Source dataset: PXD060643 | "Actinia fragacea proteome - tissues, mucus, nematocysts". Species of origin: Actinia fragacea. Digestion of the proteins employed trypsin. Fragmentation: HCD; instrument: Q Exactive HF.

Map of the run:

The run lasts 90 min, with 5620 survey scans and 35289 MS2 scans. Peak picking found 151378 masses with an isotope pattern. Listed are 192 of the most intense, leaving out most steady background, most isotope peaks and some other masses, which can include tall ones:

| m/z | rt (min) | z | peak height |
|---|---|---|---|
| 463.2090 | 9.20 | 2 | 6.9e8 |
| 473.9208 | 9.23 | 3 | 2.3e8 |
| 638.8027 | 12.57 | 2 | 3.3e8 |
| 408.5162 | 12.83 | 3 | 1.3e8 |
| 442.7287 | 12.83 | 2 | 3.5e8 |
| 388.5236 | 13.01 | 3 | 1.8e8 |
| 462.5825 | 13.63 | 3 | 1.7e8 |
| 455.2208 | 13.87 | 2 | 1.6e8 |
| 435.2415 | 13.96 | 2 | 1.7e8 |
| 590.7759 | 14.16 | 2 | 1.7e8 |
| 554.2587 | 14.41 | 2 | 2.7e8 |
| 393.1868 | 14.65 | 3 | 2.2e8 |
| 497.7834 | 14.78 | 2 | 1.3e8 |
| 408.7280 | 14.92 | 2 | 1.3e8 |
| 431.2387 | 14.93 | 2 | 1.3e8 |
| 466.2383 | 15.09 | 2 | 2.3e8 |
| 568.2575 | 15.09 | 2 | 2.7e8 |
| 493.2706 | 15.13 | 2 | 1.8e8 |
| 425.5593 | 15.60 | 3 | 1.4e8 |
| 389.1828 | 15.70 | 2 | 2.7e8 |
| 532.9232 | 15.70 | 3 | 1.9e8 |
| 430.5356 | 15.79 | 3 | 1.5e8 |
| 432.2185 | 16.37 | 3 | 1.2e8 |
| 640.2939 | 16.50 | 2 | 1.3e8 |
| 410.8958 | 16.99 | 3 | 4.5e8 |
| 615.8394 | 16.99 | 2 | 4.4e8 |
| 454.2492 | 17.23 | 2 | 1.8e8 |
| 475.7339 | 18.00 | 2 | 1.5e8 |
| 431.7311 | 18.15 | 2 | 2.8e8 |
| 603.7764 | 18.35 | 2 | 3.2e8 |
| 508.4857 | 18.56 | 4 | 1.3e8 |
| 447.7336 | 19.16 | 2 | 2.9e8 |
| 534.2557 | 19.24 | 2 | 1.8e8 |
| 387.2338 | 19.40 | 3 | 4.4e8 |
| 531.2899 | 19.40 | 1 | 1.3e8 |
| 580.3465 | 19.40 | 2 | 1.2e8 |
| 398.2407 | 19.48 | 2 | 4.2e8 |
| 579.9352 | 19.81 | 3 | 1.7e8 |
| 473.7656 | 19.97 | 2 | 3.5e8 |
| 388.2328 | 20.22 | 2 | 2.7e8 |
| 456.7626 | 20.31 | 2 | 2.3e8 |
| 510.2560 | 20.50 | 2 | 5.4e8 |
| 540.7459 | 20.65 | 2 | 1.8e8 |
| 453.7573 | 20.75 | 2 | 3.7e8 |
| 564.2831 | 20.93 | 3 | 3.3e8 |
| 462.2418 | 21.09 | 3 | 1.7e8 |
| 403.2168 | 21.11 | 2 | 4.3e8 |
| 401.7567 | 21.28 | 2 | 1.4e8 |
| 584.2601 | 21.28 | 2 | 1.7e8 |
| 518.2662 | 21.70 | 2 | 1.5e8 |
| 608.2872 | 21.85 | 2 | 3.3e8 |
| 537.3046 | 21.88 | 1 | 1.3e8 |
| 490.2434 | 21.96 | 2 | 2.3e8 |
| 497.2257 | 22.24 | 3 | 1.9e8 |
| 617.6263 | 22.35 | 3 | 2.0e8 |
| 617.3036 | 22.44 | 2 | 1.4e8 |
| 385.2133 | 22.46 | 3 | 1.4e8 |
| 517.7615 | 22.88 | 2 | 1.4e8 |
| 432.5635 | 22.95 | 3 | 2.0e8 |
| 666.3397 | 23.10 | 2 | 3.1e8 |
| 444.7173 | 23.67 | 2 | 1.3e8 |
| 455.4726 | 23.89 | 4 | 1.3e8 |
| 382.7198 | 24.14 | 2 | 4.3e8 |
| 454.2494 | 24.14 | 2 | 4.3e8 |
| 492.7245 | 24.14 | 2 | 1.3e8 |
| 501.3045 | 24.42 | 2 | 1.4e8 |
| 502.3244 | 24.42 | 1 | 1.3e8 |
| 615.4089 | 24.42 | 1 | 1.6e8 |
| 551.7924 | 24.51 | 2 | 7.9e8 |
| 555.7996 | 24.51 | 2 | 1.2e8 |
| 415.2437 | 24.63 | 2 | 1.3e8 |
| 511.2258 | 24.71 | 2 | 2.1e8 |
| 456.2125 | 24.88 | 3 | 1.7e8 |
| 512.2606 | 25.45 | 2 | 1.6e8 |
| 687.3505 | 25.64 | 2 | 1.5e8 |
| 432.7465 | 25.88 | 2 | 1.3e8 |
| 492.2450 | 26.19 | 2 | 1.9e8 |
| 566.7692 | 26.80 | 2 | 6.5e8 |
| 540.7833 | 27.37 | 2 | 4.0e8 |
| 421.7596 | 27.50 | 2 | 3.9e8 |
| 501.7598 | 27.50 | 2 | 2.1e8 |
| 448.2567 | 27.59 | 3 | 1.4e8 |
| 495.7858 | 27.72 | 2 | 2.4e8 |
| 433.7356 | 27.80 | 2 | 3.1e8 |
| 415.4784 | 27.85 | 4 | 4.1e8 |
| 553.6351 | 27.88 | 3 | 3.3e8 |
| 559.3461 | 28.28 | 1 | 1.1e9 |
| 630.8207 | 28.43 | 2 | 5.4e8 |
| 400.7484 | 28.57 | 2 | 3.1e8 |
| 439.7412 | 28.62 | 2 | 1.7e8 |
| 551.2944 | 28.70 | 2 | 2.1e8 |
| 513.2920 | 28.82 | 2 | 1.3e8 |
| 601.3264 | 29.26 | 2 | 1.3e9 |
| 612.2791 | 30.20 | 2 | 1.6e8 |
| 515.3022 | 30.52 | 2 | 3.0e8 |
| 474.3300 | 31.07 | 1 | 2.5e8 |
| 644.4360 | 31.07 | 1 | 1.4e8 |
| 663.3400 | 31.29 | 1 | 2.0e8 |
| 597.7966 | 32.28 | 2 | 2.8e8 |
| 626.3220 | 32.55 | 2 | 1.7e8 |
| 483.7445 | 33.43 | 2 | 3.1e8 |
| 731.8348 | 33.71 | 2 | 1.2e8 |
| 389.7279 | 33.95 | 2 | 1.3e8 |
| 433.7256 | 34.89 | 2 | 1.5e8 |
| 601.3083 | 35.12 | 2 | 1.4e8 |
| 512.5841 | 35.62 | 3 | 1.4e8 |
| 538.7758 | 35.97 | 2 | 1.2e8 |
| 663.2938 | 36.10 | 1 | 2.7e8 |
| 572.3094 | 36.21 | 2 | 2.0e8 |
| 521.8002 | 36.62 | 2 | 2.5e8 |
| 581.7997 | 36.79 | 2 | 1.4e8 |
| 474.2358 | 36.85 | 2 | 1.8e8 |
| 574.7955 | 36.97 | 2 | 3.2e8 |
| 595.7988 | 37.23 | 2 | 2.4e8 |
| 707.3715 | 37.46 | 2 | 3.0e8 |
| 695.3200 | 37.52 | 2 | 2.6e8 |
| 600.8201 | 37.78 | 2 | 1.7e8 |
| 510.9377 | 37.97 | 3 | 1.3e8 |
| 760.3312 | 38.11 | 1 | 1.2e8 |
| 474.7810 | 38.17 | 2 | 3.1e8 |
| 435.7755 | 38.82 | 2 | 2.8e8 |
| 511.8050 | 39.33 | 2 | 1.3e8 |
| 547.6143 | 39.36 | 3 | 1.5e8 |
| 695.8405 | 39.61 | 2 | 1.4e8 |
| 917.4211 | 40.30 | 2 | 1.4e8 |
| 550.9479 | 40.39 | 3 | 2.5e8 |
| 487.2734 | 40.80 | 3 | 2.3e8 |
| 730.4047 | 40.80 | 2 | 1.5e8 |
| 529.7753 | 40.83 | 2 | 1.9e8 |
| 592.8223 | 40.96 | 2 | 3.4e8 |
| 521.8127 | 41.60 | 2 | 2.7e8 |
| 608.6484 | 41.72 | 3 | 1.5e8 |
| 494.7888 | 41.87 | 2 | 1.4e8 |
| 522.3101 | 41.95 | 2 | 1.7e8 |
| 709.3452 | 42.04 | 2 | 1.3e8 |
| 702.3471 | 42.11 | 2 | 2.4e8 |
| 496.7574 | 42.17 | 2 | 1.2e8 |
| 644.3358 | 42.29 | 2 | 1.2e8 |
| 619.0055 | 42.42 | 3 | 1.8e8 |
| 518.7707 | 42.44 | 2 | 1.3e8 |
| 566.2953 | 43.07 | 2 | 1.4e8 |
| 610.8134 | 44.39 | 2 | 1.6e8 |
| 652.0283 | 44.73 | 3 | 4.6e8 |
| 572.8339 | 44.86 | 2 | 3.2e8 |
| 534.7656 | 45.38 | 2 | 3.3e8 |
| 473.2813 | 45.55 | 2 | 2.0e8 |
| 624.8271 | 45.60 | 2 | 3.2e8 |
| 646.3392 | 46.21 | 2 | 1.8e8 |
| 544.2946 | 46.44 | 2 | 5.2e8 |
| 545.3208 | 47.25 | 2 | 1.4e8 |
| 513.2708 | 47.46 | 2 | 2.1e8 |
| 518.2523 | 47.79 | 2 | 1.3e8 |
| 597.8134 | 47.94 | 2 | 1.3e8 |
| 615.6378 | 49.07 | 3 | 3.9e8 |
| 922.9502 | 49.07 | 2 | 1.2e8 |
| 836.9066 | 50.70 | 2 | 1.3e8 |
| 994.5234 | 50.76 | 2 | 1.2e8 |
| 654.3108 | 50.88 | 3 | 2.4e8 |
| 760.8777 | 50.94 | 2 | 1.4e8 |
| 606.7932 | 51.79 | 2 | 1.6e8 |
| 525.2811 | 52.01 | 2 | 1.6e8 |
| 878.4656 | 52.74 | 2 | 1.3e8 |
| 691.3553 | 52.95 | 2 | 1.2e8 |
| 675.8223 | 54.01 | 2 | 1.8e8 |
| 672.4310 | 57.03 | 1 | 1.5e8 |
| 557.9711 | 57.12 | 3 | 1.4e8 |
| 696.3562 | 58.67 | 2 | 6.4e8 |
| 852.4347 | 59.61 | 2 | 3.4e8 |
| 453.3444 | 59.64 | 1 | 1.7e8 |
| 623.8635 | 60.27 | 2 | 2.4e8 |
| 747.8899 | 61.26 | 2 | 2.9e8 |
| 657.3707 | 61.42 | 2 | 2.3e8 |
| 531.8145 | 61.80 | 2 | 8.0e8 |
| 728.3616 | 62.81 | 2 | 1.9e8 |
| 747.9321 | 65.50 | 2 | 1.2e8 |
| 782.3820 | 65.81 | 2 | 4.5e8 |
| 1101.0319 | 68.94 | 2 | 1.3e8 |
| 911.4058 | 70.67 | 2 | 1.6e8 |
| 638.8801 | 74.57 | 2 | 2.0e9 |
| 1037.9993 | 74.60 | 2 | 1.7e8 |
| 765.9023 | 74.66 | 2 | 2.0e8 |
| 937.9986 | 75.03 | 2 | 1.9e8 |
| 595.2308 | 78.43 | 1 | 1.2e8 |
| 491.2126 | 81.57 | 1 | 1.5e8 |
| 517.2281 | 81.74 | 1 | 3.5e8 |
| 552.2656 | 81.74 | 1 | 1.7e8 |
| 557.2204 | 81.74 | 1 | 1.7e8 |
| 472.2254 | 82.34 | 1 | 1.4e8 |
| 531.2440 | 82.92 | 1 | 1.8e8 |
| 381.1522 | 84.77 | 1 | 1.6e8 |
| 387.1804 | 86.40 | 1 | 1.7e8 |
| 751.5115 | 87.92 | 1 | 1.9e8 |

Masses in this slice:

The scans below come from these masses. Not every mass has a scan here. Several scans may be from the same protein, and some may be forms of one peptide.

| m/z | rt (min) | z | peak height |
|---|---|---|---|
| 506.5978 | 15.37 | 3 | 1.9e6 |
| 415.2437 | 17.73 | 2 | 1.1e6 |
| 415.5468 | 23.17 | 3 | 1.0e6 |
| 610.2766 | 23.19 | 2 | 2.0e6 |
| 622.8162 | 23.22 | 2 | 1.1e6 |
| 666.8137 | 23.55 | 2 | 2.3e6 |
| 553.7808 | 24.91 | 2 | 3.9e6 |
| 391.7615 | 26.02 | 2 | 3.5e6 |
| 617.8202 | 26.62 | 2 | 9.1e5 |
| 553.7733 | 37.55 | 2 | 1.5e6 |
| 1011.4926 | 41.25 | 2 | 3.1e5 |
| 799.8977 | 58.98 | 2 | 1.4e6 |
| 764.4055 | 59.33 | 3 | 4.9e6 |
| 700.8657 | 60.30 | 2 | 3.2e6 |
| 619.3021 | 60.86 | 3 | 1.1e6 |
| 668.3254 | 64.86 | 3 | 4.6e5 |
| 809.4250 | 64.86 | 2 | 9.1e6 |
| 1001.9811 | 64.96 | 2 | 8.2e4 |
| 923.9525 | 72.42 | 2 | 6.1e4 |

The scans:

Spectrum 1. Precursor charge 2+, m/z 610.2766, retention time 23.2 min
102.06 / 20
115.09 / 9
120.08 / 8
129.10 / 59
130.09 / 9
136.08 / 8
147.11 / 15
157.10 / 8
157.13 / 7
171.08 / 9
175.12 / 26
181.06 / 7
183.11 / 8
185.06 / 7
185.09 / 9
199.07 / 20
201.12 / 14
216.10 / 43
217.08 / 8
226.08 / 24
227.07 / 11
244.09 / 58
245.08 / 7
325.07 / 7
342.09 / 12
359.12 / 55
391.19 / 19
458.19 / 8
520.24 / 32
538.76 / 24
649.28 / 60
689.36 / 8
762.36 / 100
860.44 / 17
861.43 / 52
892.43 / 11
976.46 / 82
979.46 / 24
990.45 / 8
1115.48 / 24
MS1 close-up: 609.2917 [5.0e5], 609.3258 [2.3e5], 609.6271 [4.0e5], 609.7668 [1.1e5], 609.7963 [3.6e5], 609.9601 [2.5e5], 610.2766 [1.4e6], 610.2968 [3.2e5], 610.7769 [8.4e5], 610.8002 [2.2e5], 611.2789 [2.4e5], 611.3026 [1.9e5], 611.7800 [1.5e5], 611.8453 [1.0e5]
Peak assignments:
ion	m/z
y1 +R	175.12
y3 +SE	391.19
y4 +E	520.24
y5 +E	649.28
y6 +L	762.36
y7 +V	861.43
y8 +D	976.46
b2 +NE	244.09
b3 +D	359.12
b4 +V	458.19
b2-H2O	226.08
b2-NH3	227.07
b3-NH3	342.09
a2	216.10
ES-H2O internal	199.07
ES internal	217.08
ED internal	245.08
imm E	102.06
Shortlist:
- NEDVLEESER (99%)
Source protein: Titin-like isoform X2 (LOC116288075, A0A6P8H2N7, Actinia tenebrosa)

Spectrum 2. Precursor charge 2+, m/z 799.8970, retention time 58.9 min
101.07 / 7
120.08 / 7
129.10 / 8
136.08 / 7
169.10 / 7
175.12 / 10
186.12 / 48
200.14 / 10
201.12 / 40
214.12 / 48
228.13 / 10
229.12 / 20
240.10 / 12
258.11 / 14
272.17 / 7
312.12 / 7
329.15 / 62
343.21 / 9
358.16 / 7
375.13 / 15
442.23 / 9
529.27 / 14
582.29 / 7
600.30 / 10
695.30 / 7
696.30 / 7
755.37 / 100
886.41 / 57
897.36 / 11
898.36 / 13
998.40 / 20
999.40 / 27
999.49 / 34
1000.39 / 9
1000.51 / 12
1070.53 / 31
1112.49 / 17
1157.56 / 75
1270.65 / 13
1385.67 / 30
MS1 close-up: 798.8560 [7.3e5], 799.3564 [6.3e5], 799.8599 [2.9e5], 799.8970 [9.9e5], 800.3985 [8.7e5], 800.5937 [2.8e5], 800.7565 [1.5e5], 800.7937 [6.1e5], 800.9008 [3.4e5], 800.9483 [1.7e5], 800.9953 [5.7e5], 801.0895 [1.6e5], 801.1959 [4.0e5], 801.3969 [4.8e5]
Peak assignments:
ion	m/z
y1 +R	175.12
y2 +P	272.17
y3 +A	343.21
y5 +GE	529.27
y7 +PE	755.37
y8 +M	886.41
y9 +L	999.49
y11 +SA	1157.56
y12 +I	1270.65
y13 +D	1385.67
b2 +NV	214.12
b3 +D	329.15
b4 +I	442.23
b6 +SA	600.30
b10	1070.53
b3-NH3	312.12
b6-H2O	582.29
a2	186.12
AP internal	169.10
IS internal	201.12
DI internal	229.12
GEA-H2O internal	240.10
GEA internal	258.11
Shortlist:
- NVDISALMPEGEAPR (99%)
Source protein: Titin-like isoform X2 (LOC116288075, A0A6P8H2N7, Actinia tenebrosa)

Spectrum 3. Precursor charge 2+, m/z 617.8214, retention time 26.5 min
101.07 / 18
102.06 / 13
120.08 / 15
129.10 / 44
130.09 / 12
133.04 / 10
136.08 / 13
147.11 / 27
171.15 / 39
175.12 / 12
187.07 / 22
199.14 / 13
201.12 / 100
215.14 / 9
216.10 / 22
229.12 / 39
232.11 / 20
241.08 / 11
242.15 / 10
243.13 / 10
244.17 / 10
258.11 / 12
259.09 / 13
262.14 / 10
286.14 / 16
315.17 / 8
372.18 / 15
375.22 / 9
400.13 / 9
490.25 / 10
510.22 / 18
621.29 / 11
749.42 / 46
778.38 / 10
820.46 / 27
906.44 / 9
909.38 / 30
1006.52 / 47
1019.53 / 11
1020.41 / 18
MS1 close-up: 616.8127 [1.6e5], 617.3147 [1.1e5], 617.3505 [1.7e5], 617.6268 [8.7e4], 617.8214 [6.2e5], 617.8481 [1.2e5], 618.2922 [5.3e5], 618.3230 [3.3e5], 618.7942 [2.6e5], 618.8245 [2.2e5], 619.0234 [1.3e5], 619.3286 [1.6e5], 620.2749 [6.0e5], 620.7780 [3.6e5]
Peak assignments:
ion	m/z
y1 +K	147.11
y6	749.42
y7 +A	820.46
y9 +GE	1006.52
b2 +DL	229.12
b3 +G	286.14
y1-H2O	129.10
y1-NH3	130.09
a2	201.12
GE internal	187.07
GEA internal	258.11
imm E	102.06
imm F	120.08
Shortlist:
- DLGEAPEFTKK (99%)
Source protein: Titin-like isoform X2 (LOC116288075, A0A6P8H2N7, Actinia tenebrosa)
Probably mixed in: VVQGAC[+57.0215]MDLDK (2+, m/z 618.29): b2 199.14, y2 262.14, y3 375.22, y4 490.25, y5 621.29, y8 909.38

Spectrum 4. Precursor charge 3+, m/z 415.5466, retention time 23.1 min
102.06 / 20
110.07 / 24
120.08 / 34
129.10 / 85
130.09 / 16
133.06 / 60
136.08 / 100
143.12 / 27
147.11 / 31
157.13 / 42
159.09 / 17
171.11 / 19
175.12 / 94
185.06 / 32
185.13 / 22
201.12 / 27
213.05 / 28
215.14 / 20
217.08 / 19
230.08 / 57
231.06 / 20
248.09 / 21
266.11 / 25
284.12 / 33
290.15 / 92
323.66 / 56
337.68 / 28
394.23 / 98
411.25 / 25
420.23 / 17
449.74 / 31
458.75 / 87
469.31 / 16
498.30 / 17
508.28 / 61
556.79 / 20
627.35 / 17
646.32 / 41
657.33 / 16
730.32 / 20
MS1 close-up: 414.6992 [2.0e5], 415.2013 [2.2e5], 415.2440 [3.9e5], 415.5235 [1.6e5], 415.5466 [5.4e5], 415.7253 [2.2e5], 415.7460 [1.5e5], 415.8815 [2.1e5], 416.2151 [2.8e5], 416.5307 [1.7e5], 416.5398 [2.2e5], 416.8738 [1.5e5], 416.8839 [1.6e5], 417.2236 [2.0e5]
Peak assignments:
ion	m/z
y1 +R	175.12
y2 +D	290.15
y5(2+) +IRD	337.68
y6(2+) +I	394.23
y7(2+) +E	458.75
y8(2+) +V	508.28
b2 +DN	230.08
y5-NH3	657.33
y7-H2O(2+)	449.74
y9-NH3(2+)	556.79
b2-NH3	213.05
DD internal	231.06
IIRD internal	498.30
imm E	102.06
Shortlist:
- DNVEIIRDDR (99%)
Source protein: Titin-like isoform X2 (LOC116288075, A0A6P8H2N7, Actinia tenebrosa)

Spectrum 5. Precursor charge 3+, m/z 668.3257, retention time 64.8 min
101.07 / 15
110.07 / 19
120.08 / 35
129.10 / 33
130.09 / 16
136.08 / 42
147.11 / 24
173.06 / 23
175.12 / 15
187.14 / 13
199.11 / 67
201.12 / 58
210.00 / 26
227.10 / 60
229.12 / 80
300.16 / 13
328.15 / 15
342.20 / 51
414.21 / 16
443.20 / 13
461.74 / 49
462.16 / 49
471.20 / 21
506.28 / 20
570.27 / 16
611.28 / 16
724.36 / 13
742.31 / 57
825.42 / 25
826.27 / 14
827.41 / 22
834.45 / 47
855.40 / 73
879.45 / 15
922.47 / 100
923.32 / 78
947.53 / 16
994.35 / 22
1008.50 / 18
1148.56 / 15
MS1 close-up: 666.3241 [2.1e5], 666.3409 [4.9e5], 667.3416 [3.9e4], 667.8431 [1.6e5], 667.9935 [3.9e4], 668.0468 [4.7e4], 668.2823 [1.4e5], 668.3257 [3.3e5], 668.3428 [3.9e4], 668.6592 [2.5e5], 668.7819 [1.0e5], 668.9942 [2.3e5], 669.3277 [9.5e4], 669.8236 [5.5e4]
Peak assignments:
ion	m/z
y1 +K	147.11
y4 +DWY	611.28
y5 +I	724.36
y6 +T	825.42
y7 +P	922.47
y7(2+)	461.74
y9 +PE	1148.56
b4	471.20
b5 +V	570.27
b7 +DG	742.31
b8 +I	855.40
y1-H2O	129.10
y1-NH3	130.09
a4	443.20
a8	827.41
EPT internal	328.15
imm H	110.07
imm F	120.08
imm Y	136.08
Shortlist:
- FDAHVDGIPEPTIDWYK (99%)
Source protein: Titin-like isoform X2 (LOC116288075, A0A6P8H2N7, Actinia tenebrosa)

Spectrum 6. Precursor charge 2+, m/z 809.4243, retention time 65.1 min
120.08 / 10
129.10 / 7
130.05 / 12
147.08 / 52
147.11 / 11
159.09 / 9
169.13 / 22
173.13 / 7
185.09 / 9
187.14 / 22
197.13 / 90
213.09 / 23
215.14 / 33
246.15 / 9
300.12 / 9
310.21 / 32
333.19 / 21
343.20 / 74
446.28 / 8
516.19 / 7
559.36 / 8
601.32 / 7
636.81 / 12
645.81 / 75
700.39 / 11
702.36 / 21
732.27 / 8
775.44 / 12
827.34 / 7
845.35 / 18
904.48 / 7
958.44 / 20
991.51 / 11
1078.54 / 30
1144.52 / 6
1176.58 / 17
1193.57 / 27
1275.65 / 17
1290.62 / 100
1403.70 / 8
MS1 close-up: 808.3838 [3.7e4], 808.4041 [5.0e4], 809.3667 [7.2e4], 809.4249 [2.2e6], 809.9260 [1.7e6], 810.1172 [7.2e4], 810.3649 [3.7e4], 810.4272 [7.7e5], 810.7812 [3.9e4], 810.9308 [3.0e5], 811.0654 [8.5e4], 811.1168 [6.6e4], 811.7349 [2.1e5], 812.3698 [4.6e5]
Peak assignments:
ion	m/z
y1 +Q	147.08
y2 +V	246.15
y3 +P	343.20
b5	601.32
b6 +V	700.39
b10	1176.58
b11 +V	1275.65
y1-NH3	130.05
imm F	120.08
Shortlist:
- KEETIVFDVDVPVQ (90%)
Source protein: Titin-like isoform X2 (LOC116288075, A0A6P8H2N7, Actinia tenebrosa)

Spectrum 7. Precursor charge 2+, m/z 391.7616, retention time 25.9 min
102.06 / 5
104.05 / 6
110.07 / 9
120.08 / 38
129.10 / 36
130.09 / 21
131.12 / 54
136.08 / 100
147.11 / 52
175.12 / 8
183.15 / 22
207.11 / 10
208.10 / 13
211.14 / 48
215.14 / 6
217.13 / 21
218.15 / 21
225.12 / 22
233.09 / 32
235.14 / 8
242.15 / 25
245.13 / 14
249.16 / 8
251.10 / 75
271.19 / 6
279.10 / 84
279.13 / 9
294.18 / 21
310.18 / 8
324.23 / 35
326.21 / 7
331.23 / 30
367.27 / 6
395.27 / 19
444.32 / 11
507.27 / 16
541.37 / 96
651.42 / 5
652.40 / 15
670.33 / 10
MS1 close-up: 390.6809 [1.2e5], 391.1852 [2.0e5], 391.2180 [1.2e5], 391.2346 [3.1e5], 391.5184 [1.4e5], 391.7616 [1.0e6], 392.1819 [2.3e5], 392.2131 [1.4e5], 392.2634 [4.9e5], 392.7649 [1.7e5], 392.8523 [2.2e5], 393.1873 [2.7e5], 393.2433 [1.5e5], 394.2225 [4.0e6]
Peak assignments:
ion	m/z
y1 +K	147.11
y2 +A	218.15
y3 +L	331.23
y4 +L	444.32
y5 +P	541.37
y5(2+)	271.19
b2 +IQ	242.15
y1-H2O	129.10
y1-NH3	130.09
y6-NH3	652.40
b2-NH3	225.12
PLL internal	324.23
PLLA internal	395.27
Shortlist:
- IQPLLAK (99%)
Source protein: Titin-like isoform X2 (LOC116288075, A0A6P8H2N7, Actinia tenebrosa)

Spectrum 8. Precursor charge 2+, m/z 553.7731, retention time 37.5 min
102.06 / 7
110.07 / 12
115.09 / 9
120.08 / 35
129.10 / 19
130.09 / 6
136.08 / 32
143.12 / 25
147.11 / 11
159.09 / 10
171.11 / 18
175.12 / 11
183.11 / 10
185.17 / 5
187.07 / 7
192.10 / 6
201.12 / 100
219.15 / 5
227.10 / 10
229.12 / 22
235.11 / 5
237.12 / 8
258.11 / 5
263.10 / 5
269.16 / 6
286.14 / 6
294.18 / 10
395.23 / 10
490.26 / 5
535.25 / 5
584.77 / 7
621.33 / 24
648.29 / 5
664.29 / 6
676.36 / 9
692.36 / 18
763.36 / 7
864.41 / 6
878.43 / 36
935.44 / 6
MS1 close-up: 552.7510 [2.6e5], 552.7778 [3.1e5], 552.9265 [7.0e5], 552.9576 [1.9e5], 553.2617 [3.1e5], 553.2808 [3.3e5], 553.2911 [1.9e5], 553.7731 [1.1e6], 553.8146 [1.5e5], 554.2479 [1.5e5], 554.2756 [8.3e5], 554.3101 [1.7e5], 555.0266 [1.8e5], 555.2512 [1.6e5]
Against scan 3, the neutral mass is about 128.10 Da lighter. The peaks in common include that scan's b2, b3 and y1. Moved by the same mass: scan 3's y6 to 621.33 (y5 here), y7 to 692.36 (y6 here), y9 to 878.43 (y8 here).
Peak assignments:
ion	m/z
y1 +K	147.11
y3 +FT	395.23
y5 +PE	621.33
y6 +A	692.36
y8 +GE	878.43
b2 +DL	229.12
b3 +G	286.14
y1-H2O	129.10
y1-NH3	130.09
a2	201.12
LG-CO internal	143.12
LG internal	171.11
GE internal	187.07
PE internal	227.10
GEA internal	258.11
imm E	102.06
imm F	120.08
Shortlist:
- DLGEAPEFTK (99%)
Source protein: Titin-like isoform X2 (LOC116288075, A0A6P8H2N7, Actinia tenebrosa)

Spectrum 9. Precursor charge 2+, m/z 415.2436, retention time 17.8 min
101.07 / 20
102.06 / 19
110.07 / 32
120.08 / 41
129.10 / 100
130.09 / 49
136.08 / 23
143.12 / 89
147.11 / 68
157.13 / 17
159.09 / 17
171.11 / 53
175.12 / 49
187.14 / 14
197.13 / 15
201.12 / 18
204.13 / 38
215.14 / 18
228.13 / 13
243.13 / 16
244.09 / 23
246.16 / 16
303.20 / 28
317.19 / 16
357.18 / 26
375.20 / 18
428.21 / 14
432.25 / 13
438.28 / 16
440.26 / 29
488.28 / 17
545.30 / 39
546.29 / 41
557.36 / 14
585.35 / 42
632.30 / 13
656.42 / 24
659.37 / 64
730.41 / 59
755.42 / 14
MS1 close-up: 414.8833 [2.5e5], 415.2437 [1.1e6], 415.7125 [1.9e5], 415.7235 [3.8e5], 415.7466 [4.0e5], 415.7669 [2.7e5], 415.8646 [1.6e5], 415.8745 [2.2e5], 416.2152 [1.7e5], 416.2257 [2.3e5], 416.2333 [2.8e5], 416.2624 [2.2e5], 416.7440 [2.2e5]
Peak assignments:
ion	m/z
y1 +K	147.11
y2 +G	204.13
y3 +V	303.20
y4 +E	432.25
y5 +N	546.29
y6 +I	659.37
y7 +A	730.41
b2 +VA	171.11
y1-H2O	129.10
y1-NH3	130.09
a2	143.12
IN internal	228.13
NE internal	244.09
INE internal	357.18
AINE internal	428.21
imm E	102.06
Shortlist:
- VAINEVGK (99%)
Source protein: Titin-like isoform X2 (LOC116288075, A0A6P8H2N7, Actinia tenebrosa)

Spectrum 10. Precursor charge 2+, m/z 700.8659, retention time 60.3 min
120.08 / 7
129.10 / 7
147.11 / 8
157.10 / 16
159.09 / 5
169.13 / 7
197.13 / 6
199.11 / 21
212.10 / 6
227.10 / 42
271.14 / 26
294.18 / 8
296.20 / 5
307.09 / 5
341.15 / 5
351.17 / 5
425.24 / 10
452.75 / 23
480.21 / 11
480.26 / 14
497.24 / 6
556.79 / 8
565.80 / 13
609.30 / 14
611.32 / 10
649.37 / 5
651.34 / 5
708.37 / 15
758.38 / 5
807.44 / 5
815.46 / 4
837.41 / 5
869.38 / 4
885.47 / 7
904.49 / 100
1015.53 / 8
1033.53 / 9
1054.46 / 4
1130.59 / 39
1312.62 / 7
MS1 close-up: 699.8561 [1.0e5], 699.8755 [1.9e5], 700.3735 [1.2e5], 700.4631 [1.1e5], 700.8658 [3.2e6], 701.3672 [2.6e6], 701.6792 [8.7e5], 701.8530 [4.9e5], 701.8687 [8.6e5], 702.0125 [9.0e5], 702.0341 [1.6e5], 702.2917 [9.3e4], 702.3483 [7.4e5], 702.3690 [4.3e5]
Peak assignments:
ion	m/z
y1 +K	147.11
y2 +F	294.18
y3 +W	480.26
y4 +E	609.30
y5 +V	708.37
y6 +V	807.44
y7 +P	904.49
y7(2+)	452.75
y8 +E	1033.53
y9 +P	1130.59
y9(2+)	565.80
y11(2+) +GN	651.34
b2 +VG	157.10
b3 +N	271.14
b5 +PE	497.24
y8-H2O	1015.53
y9-H2O(2+)	556.79
b4-NH3	351.17
b5-NH3	480.21
a2	129.10
PV-CO internal	169.13
PV internal	197.13
PE-CO internal	199.11
NP internal	212.10
PE internal	227.10
PVV internal	296.20
NPE internal	341.15
EPVV internal	425.24
PVVEW internal	611.32
imm F	120.08
imm W	159.09
Shortlist:
- VGNPEPVVEWFK (99%)
Source protein: Titin-like isoform X2 (LOC116288075, A0A6P8H2N7, Actinia tenebrosa)

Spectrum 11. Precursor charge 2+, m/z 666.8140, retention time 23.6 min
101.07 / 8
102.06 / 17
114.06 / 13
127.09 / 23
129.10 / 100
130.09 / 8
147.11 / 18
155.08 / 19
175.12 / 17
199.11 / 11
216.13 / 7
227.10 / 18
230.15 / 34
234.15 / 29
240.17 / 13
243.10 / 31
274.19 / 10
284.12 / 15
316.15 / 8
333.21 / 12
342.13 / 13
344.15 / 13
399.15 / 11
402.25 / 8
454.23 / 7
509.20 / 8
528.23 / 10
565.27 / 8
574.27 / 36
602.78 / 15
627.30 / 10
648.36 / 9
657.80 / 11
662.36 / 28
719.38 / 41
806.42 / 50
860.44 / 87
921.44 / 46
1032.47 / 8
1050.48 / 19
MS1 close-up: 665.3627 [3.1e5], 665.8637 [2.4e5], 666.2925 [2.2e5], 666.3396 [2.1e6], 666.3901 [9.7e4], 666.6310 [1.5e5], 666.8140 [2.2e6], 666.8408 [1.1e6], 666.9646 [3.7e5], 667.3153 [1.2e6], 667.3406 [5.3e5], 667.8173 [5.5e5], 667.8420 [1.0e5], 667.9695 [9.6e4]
Peak assignments:
ion	m/z
y1 +R	175.12
y2 +V	274.19
y3 +Q	402.25
y5 +PY	662.36
y6 +G	719.38
y7 +S	806.42
y8 +D	921.44
y9 +E	1050.48
y10(2+) +P	574.27
y11(2+) +G	602.78
y9-H2O	1032.47
y10-H2O(2+)	565.27
b6-H2O	509.20
a2	101.07
precursor-H2O(2+)	657.80
GPE internal	284.12
PED internal	342.13
GPED internal	399.15
imm E	102.06
Shortlist:
- GAGPEDSGPYQVR (99%)
Source protein: Titin-like isoform X2 (LOC116288075, A0A6P8H2N7, Actinia tenebrosa)

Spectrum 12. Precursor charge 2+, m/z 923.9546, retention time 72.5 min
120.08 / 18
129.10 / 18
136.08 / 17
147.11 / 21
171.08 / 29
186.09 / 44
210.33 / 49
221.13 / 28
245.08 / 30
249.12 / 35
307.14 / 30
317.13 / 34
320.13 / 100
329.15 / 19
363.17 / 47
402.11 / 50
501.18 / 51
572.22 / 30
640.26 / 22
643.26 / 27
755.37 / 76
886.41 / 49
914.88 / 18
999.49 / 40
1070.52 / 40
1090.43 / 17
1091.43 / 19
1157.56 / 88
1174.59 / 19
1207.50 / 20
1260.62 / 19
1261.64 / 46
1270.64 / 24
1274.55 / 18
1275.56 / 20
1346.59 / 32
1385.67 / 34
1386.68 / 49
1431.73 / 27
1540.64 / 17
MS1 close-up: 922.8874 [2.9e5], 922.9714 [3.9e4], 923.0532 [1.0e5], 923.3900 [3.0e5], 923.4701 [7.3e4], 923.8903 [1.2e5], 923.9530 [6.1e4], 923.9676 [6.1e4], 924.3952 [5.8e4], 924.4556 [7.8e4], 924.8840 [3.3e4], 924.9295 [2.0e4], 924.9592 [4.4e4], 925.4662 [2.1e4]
Relative to scan 2, this peptide measures about 248.12 Da heavier. Recurring here: that scan's y7, y8, y9, y11, y12 and y13.
Peak assignments:
ion	m/z
y7	755.37
y8 +M	886.41
y9 +L	999.49
y10 +A	1070.52
y11 +S	1157.56
y12 +I	1270.64
y13 +D	1385.67
b2 +TF	249.12
b3 +N	363.17
a2	221.13
NVD internal	329.15
imm F	120.08
y13 isotope	1386.68
Shortlist:
- TFNVDISALMPEGEAPR (99%)
Source protein: Titin-like isoform X2 (LOC116288075, A0A6P8H2N7, Actinia tenebrosa)

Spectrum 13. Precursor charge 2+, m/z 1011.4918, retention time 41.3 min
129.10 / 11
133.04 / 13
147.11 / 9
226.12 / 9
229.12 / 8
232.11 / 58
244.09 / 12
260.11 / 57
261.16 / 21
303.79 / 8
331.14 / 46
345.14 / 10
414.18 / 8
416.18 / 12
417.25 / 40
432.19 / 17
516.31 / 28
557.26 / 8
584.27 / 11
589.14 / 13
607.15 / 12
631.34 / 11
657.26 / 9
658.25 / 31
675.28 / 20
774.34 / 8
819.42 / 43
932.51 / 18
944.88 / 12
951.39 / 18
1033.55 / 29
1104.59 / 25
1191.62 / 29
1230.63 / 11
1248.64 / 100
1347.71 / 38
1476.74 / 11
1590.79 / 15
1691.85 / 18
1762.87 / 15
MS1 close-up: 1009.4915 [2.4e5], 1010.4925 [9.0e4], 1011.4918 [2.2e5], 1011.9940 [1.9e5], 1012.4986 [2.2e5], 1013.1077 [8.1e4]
Peak assignments:
ion	m/z
y1 +K	147.11
y2 +N	261.16
y4 +GV	417.25
y5 +V	516.31
y6 +D	631.34
y8 +ST	819.42
y9 +L	932.51
y10 +T	1033.55
y11 +A	1104.59
y12 +S	1191.62
y13 +G	1248.64
y14 +V	1347.71
y15 +E	1476.74
y16 +N	1590.79
y17 +T	1691.85
y18 +A	1762.87
b2 +C[+57.0215]V	260.11
b3 +A	331.14
b4 +T	432.19
b6 +NE	675.28
b7 +V	774.34
y1-H2O	129.10
y13-H2O	1230.63
b4-H2O	414.18
b6-H2O	657.26
b6-NH3	658.25
a1	133.04
a2	232.11
EV internal	229.12
NE internal	244.09
TNE internal	345.14
ATNE internal	416.18
Shortlist:
- C[+57.0215]VATNEVGSATLSTDVGVNK (99%)
Source protein: Titin-like isoform X2 (LOC116288075, A0A6P8H2N7, Actinia tenebrosa)

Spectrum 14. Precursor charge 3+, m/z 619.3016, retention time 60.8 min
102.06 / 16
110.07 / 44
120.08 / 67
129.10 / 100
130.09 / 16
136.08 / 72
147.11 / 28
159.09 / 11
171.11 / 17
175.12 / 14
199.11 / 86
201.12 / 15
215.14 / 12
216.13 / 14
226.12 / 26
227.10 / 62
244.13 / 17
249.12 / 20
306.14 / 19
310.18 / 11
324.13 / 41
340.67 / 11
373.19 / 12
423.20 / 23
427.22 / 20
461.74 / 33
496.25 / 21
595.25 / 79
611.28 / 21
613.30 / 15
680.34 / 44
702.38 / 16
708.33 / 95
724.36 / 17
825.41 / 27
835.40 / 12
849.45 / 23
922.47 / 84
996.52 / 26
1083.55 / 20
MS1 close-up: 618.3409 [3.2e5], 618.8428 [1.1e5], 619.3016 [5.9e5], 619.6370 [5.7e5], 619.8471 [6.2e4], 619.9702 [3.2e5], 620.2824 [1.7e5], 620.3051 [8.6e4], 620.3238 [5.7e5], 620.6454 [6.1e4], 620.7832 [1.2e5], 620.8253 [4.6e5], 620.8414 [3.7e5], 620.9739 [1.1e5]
Compared with scan 5, this peptide measures about 147.07 Da lighter. Recurring here: that scan's y1, y4, y5, y6, y7 and y7(2+). Moved by the same mass: scan 5's b4 to 324.13 (b3 here), b5 to 423.20 (b4 here), b7 to 595.25 (b6 here), b8 to 708.33 (b7 here).
Peak assignments:
ion	m/z
y1 +K	147.11
y2 +Y	310.18
y3 +W	496.25
y4 +D	611.28
y4(2+)	306.14
y5 +I	724.36
y6 +T	825.41
y7 +P	922.47
y7(2+)	461.74
b3 +DAH	324.13
b4 +V	423.20
b6 +DG	595.25
b7 +I	708.33
y1-H2O	129.10
y1-NH3	130.09
a7	680.34
precursor-H2O(3+)	613.30
GI internal	171.11
PT internal	199.11
TI internal	215.14
PE internal	227.10
PTID internal	427.22
imm E	102.06
imm H	110.07
imm Y	136.08
imm W	159.09
Shortlist:
- DAHVDGIPEPTIDWYK (99%)
Source protein: Titin-like isoform X2 (LOC116288075, A0A6P8H2N7, Actinia tenebrosa)

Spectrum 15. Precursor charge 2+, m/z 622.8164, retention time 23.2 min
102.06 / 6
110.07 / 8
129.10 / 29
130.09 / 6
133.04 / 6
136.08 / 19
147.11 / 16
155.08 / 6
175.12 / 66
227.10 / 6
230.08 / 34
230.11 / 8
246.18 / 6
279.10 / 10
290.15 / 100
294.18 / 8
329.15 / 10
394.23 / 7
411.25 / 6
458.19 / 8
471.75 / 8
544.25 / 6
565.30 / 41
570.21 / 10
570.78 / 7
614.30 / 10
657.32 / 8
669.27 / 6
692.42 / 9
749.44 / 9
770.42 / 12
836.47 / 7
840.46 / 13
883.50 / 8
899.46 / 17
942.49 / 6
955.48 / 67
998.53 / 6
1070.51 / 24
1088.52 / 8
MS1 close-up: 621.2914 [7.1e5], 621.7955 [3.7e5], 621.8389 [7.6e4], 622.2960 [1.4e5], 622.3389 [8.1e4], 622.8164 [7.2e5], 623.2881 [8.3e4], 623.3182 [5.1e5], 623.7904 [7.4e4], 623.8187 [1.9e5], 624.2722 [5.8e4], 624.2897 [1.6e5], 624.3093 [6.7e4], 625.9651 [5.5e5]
The same neutral mass as scan 4, at another charge and at about the same time. Shared peaks include scan 4's b2, y1, y2 and y6(2+).
Peak assignments:
ion	m/z
y1 +R	175.12
y2 +D	290.15
y6(2+)	394.23
y9(2+) +NVE	565.30
b2 +DN	230.08
b3 +V	329.15
b4 +E	458.19
b7 +IIR	840.46
b8 +D	955.48
b9 +D	1070.51
y4-NH3	544.25
y6-NH3	770.42
y7-NH3	899.46
y8-NH3	998.53
precursor-NH3(2+)	614.30
imm E	102.06
Shortlist:
- DNVEIIRDDR (99%)
Source protein: Titin-like isoform X2 (LOC116288075, A0A6P8H2N7, Actinia tenebrosa)

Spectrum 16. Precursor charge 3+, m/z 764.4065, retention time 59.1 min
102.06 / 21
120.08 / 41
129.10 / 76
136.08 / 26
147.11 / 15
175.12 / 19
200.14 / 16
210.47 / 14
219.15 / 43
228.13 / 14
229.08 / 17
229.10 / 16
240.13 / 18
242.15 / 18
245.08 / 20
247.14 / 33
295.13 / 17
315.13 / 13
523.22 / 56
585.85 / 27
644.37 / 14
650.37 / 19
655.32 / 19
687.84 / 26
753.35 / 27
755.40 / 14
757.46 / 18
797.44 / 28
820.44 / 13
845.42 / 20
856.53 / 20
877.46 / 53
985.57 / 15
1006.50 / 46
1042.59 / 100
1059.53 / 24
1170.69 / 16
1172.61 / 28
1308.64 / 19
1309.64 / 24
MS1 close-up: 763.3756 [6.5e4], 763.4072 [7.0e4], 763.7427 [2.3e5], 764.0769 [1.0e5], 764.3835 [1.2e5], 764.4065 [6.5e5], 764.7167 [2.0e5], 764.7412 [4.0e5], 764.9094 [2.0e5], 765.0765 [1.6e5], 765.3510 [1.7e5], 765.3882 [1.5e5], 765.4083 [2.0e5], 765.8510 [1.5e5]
Peak assignments:
ion	m/z
y1 +K	147.11
y8	820.44
y9 +G	877.46
y10 +E	1006.50
b2 +FV	247.14
b9	1059.53
b10 +L	1172.61
y1-H2O	129.10
a2	219.15
imm E	102.06
imm F	120.08
Shortlist:
- FVEPLKDTELIEGSSAELSVK (90%)
Source protein: Titin-like isoform X2 (LOC116288075, A0A6P8H2N7, Actinia tenebrosa)

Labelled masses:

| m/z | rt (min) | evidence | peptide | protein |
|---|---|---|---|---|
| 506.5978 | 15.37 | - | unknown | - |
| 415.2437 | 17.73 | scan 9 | VAINEVGK | Titin-like isoform X2 (A0A6P8H2N7) |
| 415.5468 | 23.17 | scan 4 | DNVEIIRDDR | Titin-like isoform X2 (A0A6P8H2N7) |
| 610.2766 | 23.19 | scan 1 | NEDVLEESER | Titin-like isoform X2 (A0A6P8H2N7) |
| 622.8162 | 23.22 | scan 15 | DNVEIIRDDR | Titin-like isoform X2 (A0A6P8H2N7) |
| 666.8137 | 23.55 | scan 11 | GAGPEDSGPYQVR | Titin-like isoform X2 (A0A6P8H2N7) |
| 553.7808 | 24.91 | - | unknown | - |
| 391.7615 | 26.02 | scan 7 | IQPLLAK | Titin-like isoform X2 (A0A6P8H2N7) |
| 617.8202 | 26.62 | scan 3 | DLGEAPEFTKK | Titin-like isoform X2 (A0A6P8H2N7) |
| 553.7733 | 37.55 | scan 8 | DLGEAPEFTK | Titin-like isoform X2 (A0A6P8H2N7) |
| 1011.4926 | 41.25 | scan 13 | C[+57.0215]VATNEVGSATLSTDVGVNK | Titin-like isoform X2 (A0A6P8H2N7) |
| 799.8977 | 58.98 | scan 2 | NVDISALMPEGEAPR | Titin-like isoform X2 (A0A6P8H2N7) |
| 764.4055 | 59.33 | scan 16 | FVEPLKDTELIEGSSAELSVK | Titin-like isoform X2 (A0A6P8H2N7) |
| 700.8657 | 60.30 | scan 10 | VGNPEPVVEWFK | Titin-like isoform X2 (A0A6P8H2N7) |
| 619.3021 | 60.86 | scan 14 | DAHVDGIPEPTIDWYK | Titin-like isoform X2 (A0A6P8H2N7) |
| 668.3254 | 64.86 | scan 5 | FDAHVDGIPEPTIDWYK | Titin-like isoform X2 (A0A6P8H2N7) |
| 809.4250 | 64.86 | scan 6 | KEETIVFDVDVPVQ | Titin-like isoform X2 (A0A6P8H2N7) |
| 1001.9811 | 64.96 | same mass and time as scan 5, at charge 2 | FDAHVDGIPEPTIDWYK | Titin-like isoform X2 (A0A6P8H2N7) |
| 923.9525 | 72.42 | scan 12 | TFNVDISALMPEGEAPR | Titin-like isoform X2 (A0A6P8H2N7) |

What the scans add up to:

- Scans 1, 2, 3, 4, 5, 6, 7, 8, 9, 10, 11, 12, 13, 14, 15 and 16: 15 peptides of Titin-like isoform X2 (LOC116288075, A0A6P8H2N7, Actinia tenebrosa). These scans cover residues 3558-3567, 3704-3716, 3727-3743, 3882-3895, 4310-4330, 4344-4353, 4539-4550, 4760-4776, 4932-4942, 5009-5028, 5039-5045 and 5108-5115 of its 15177 residues.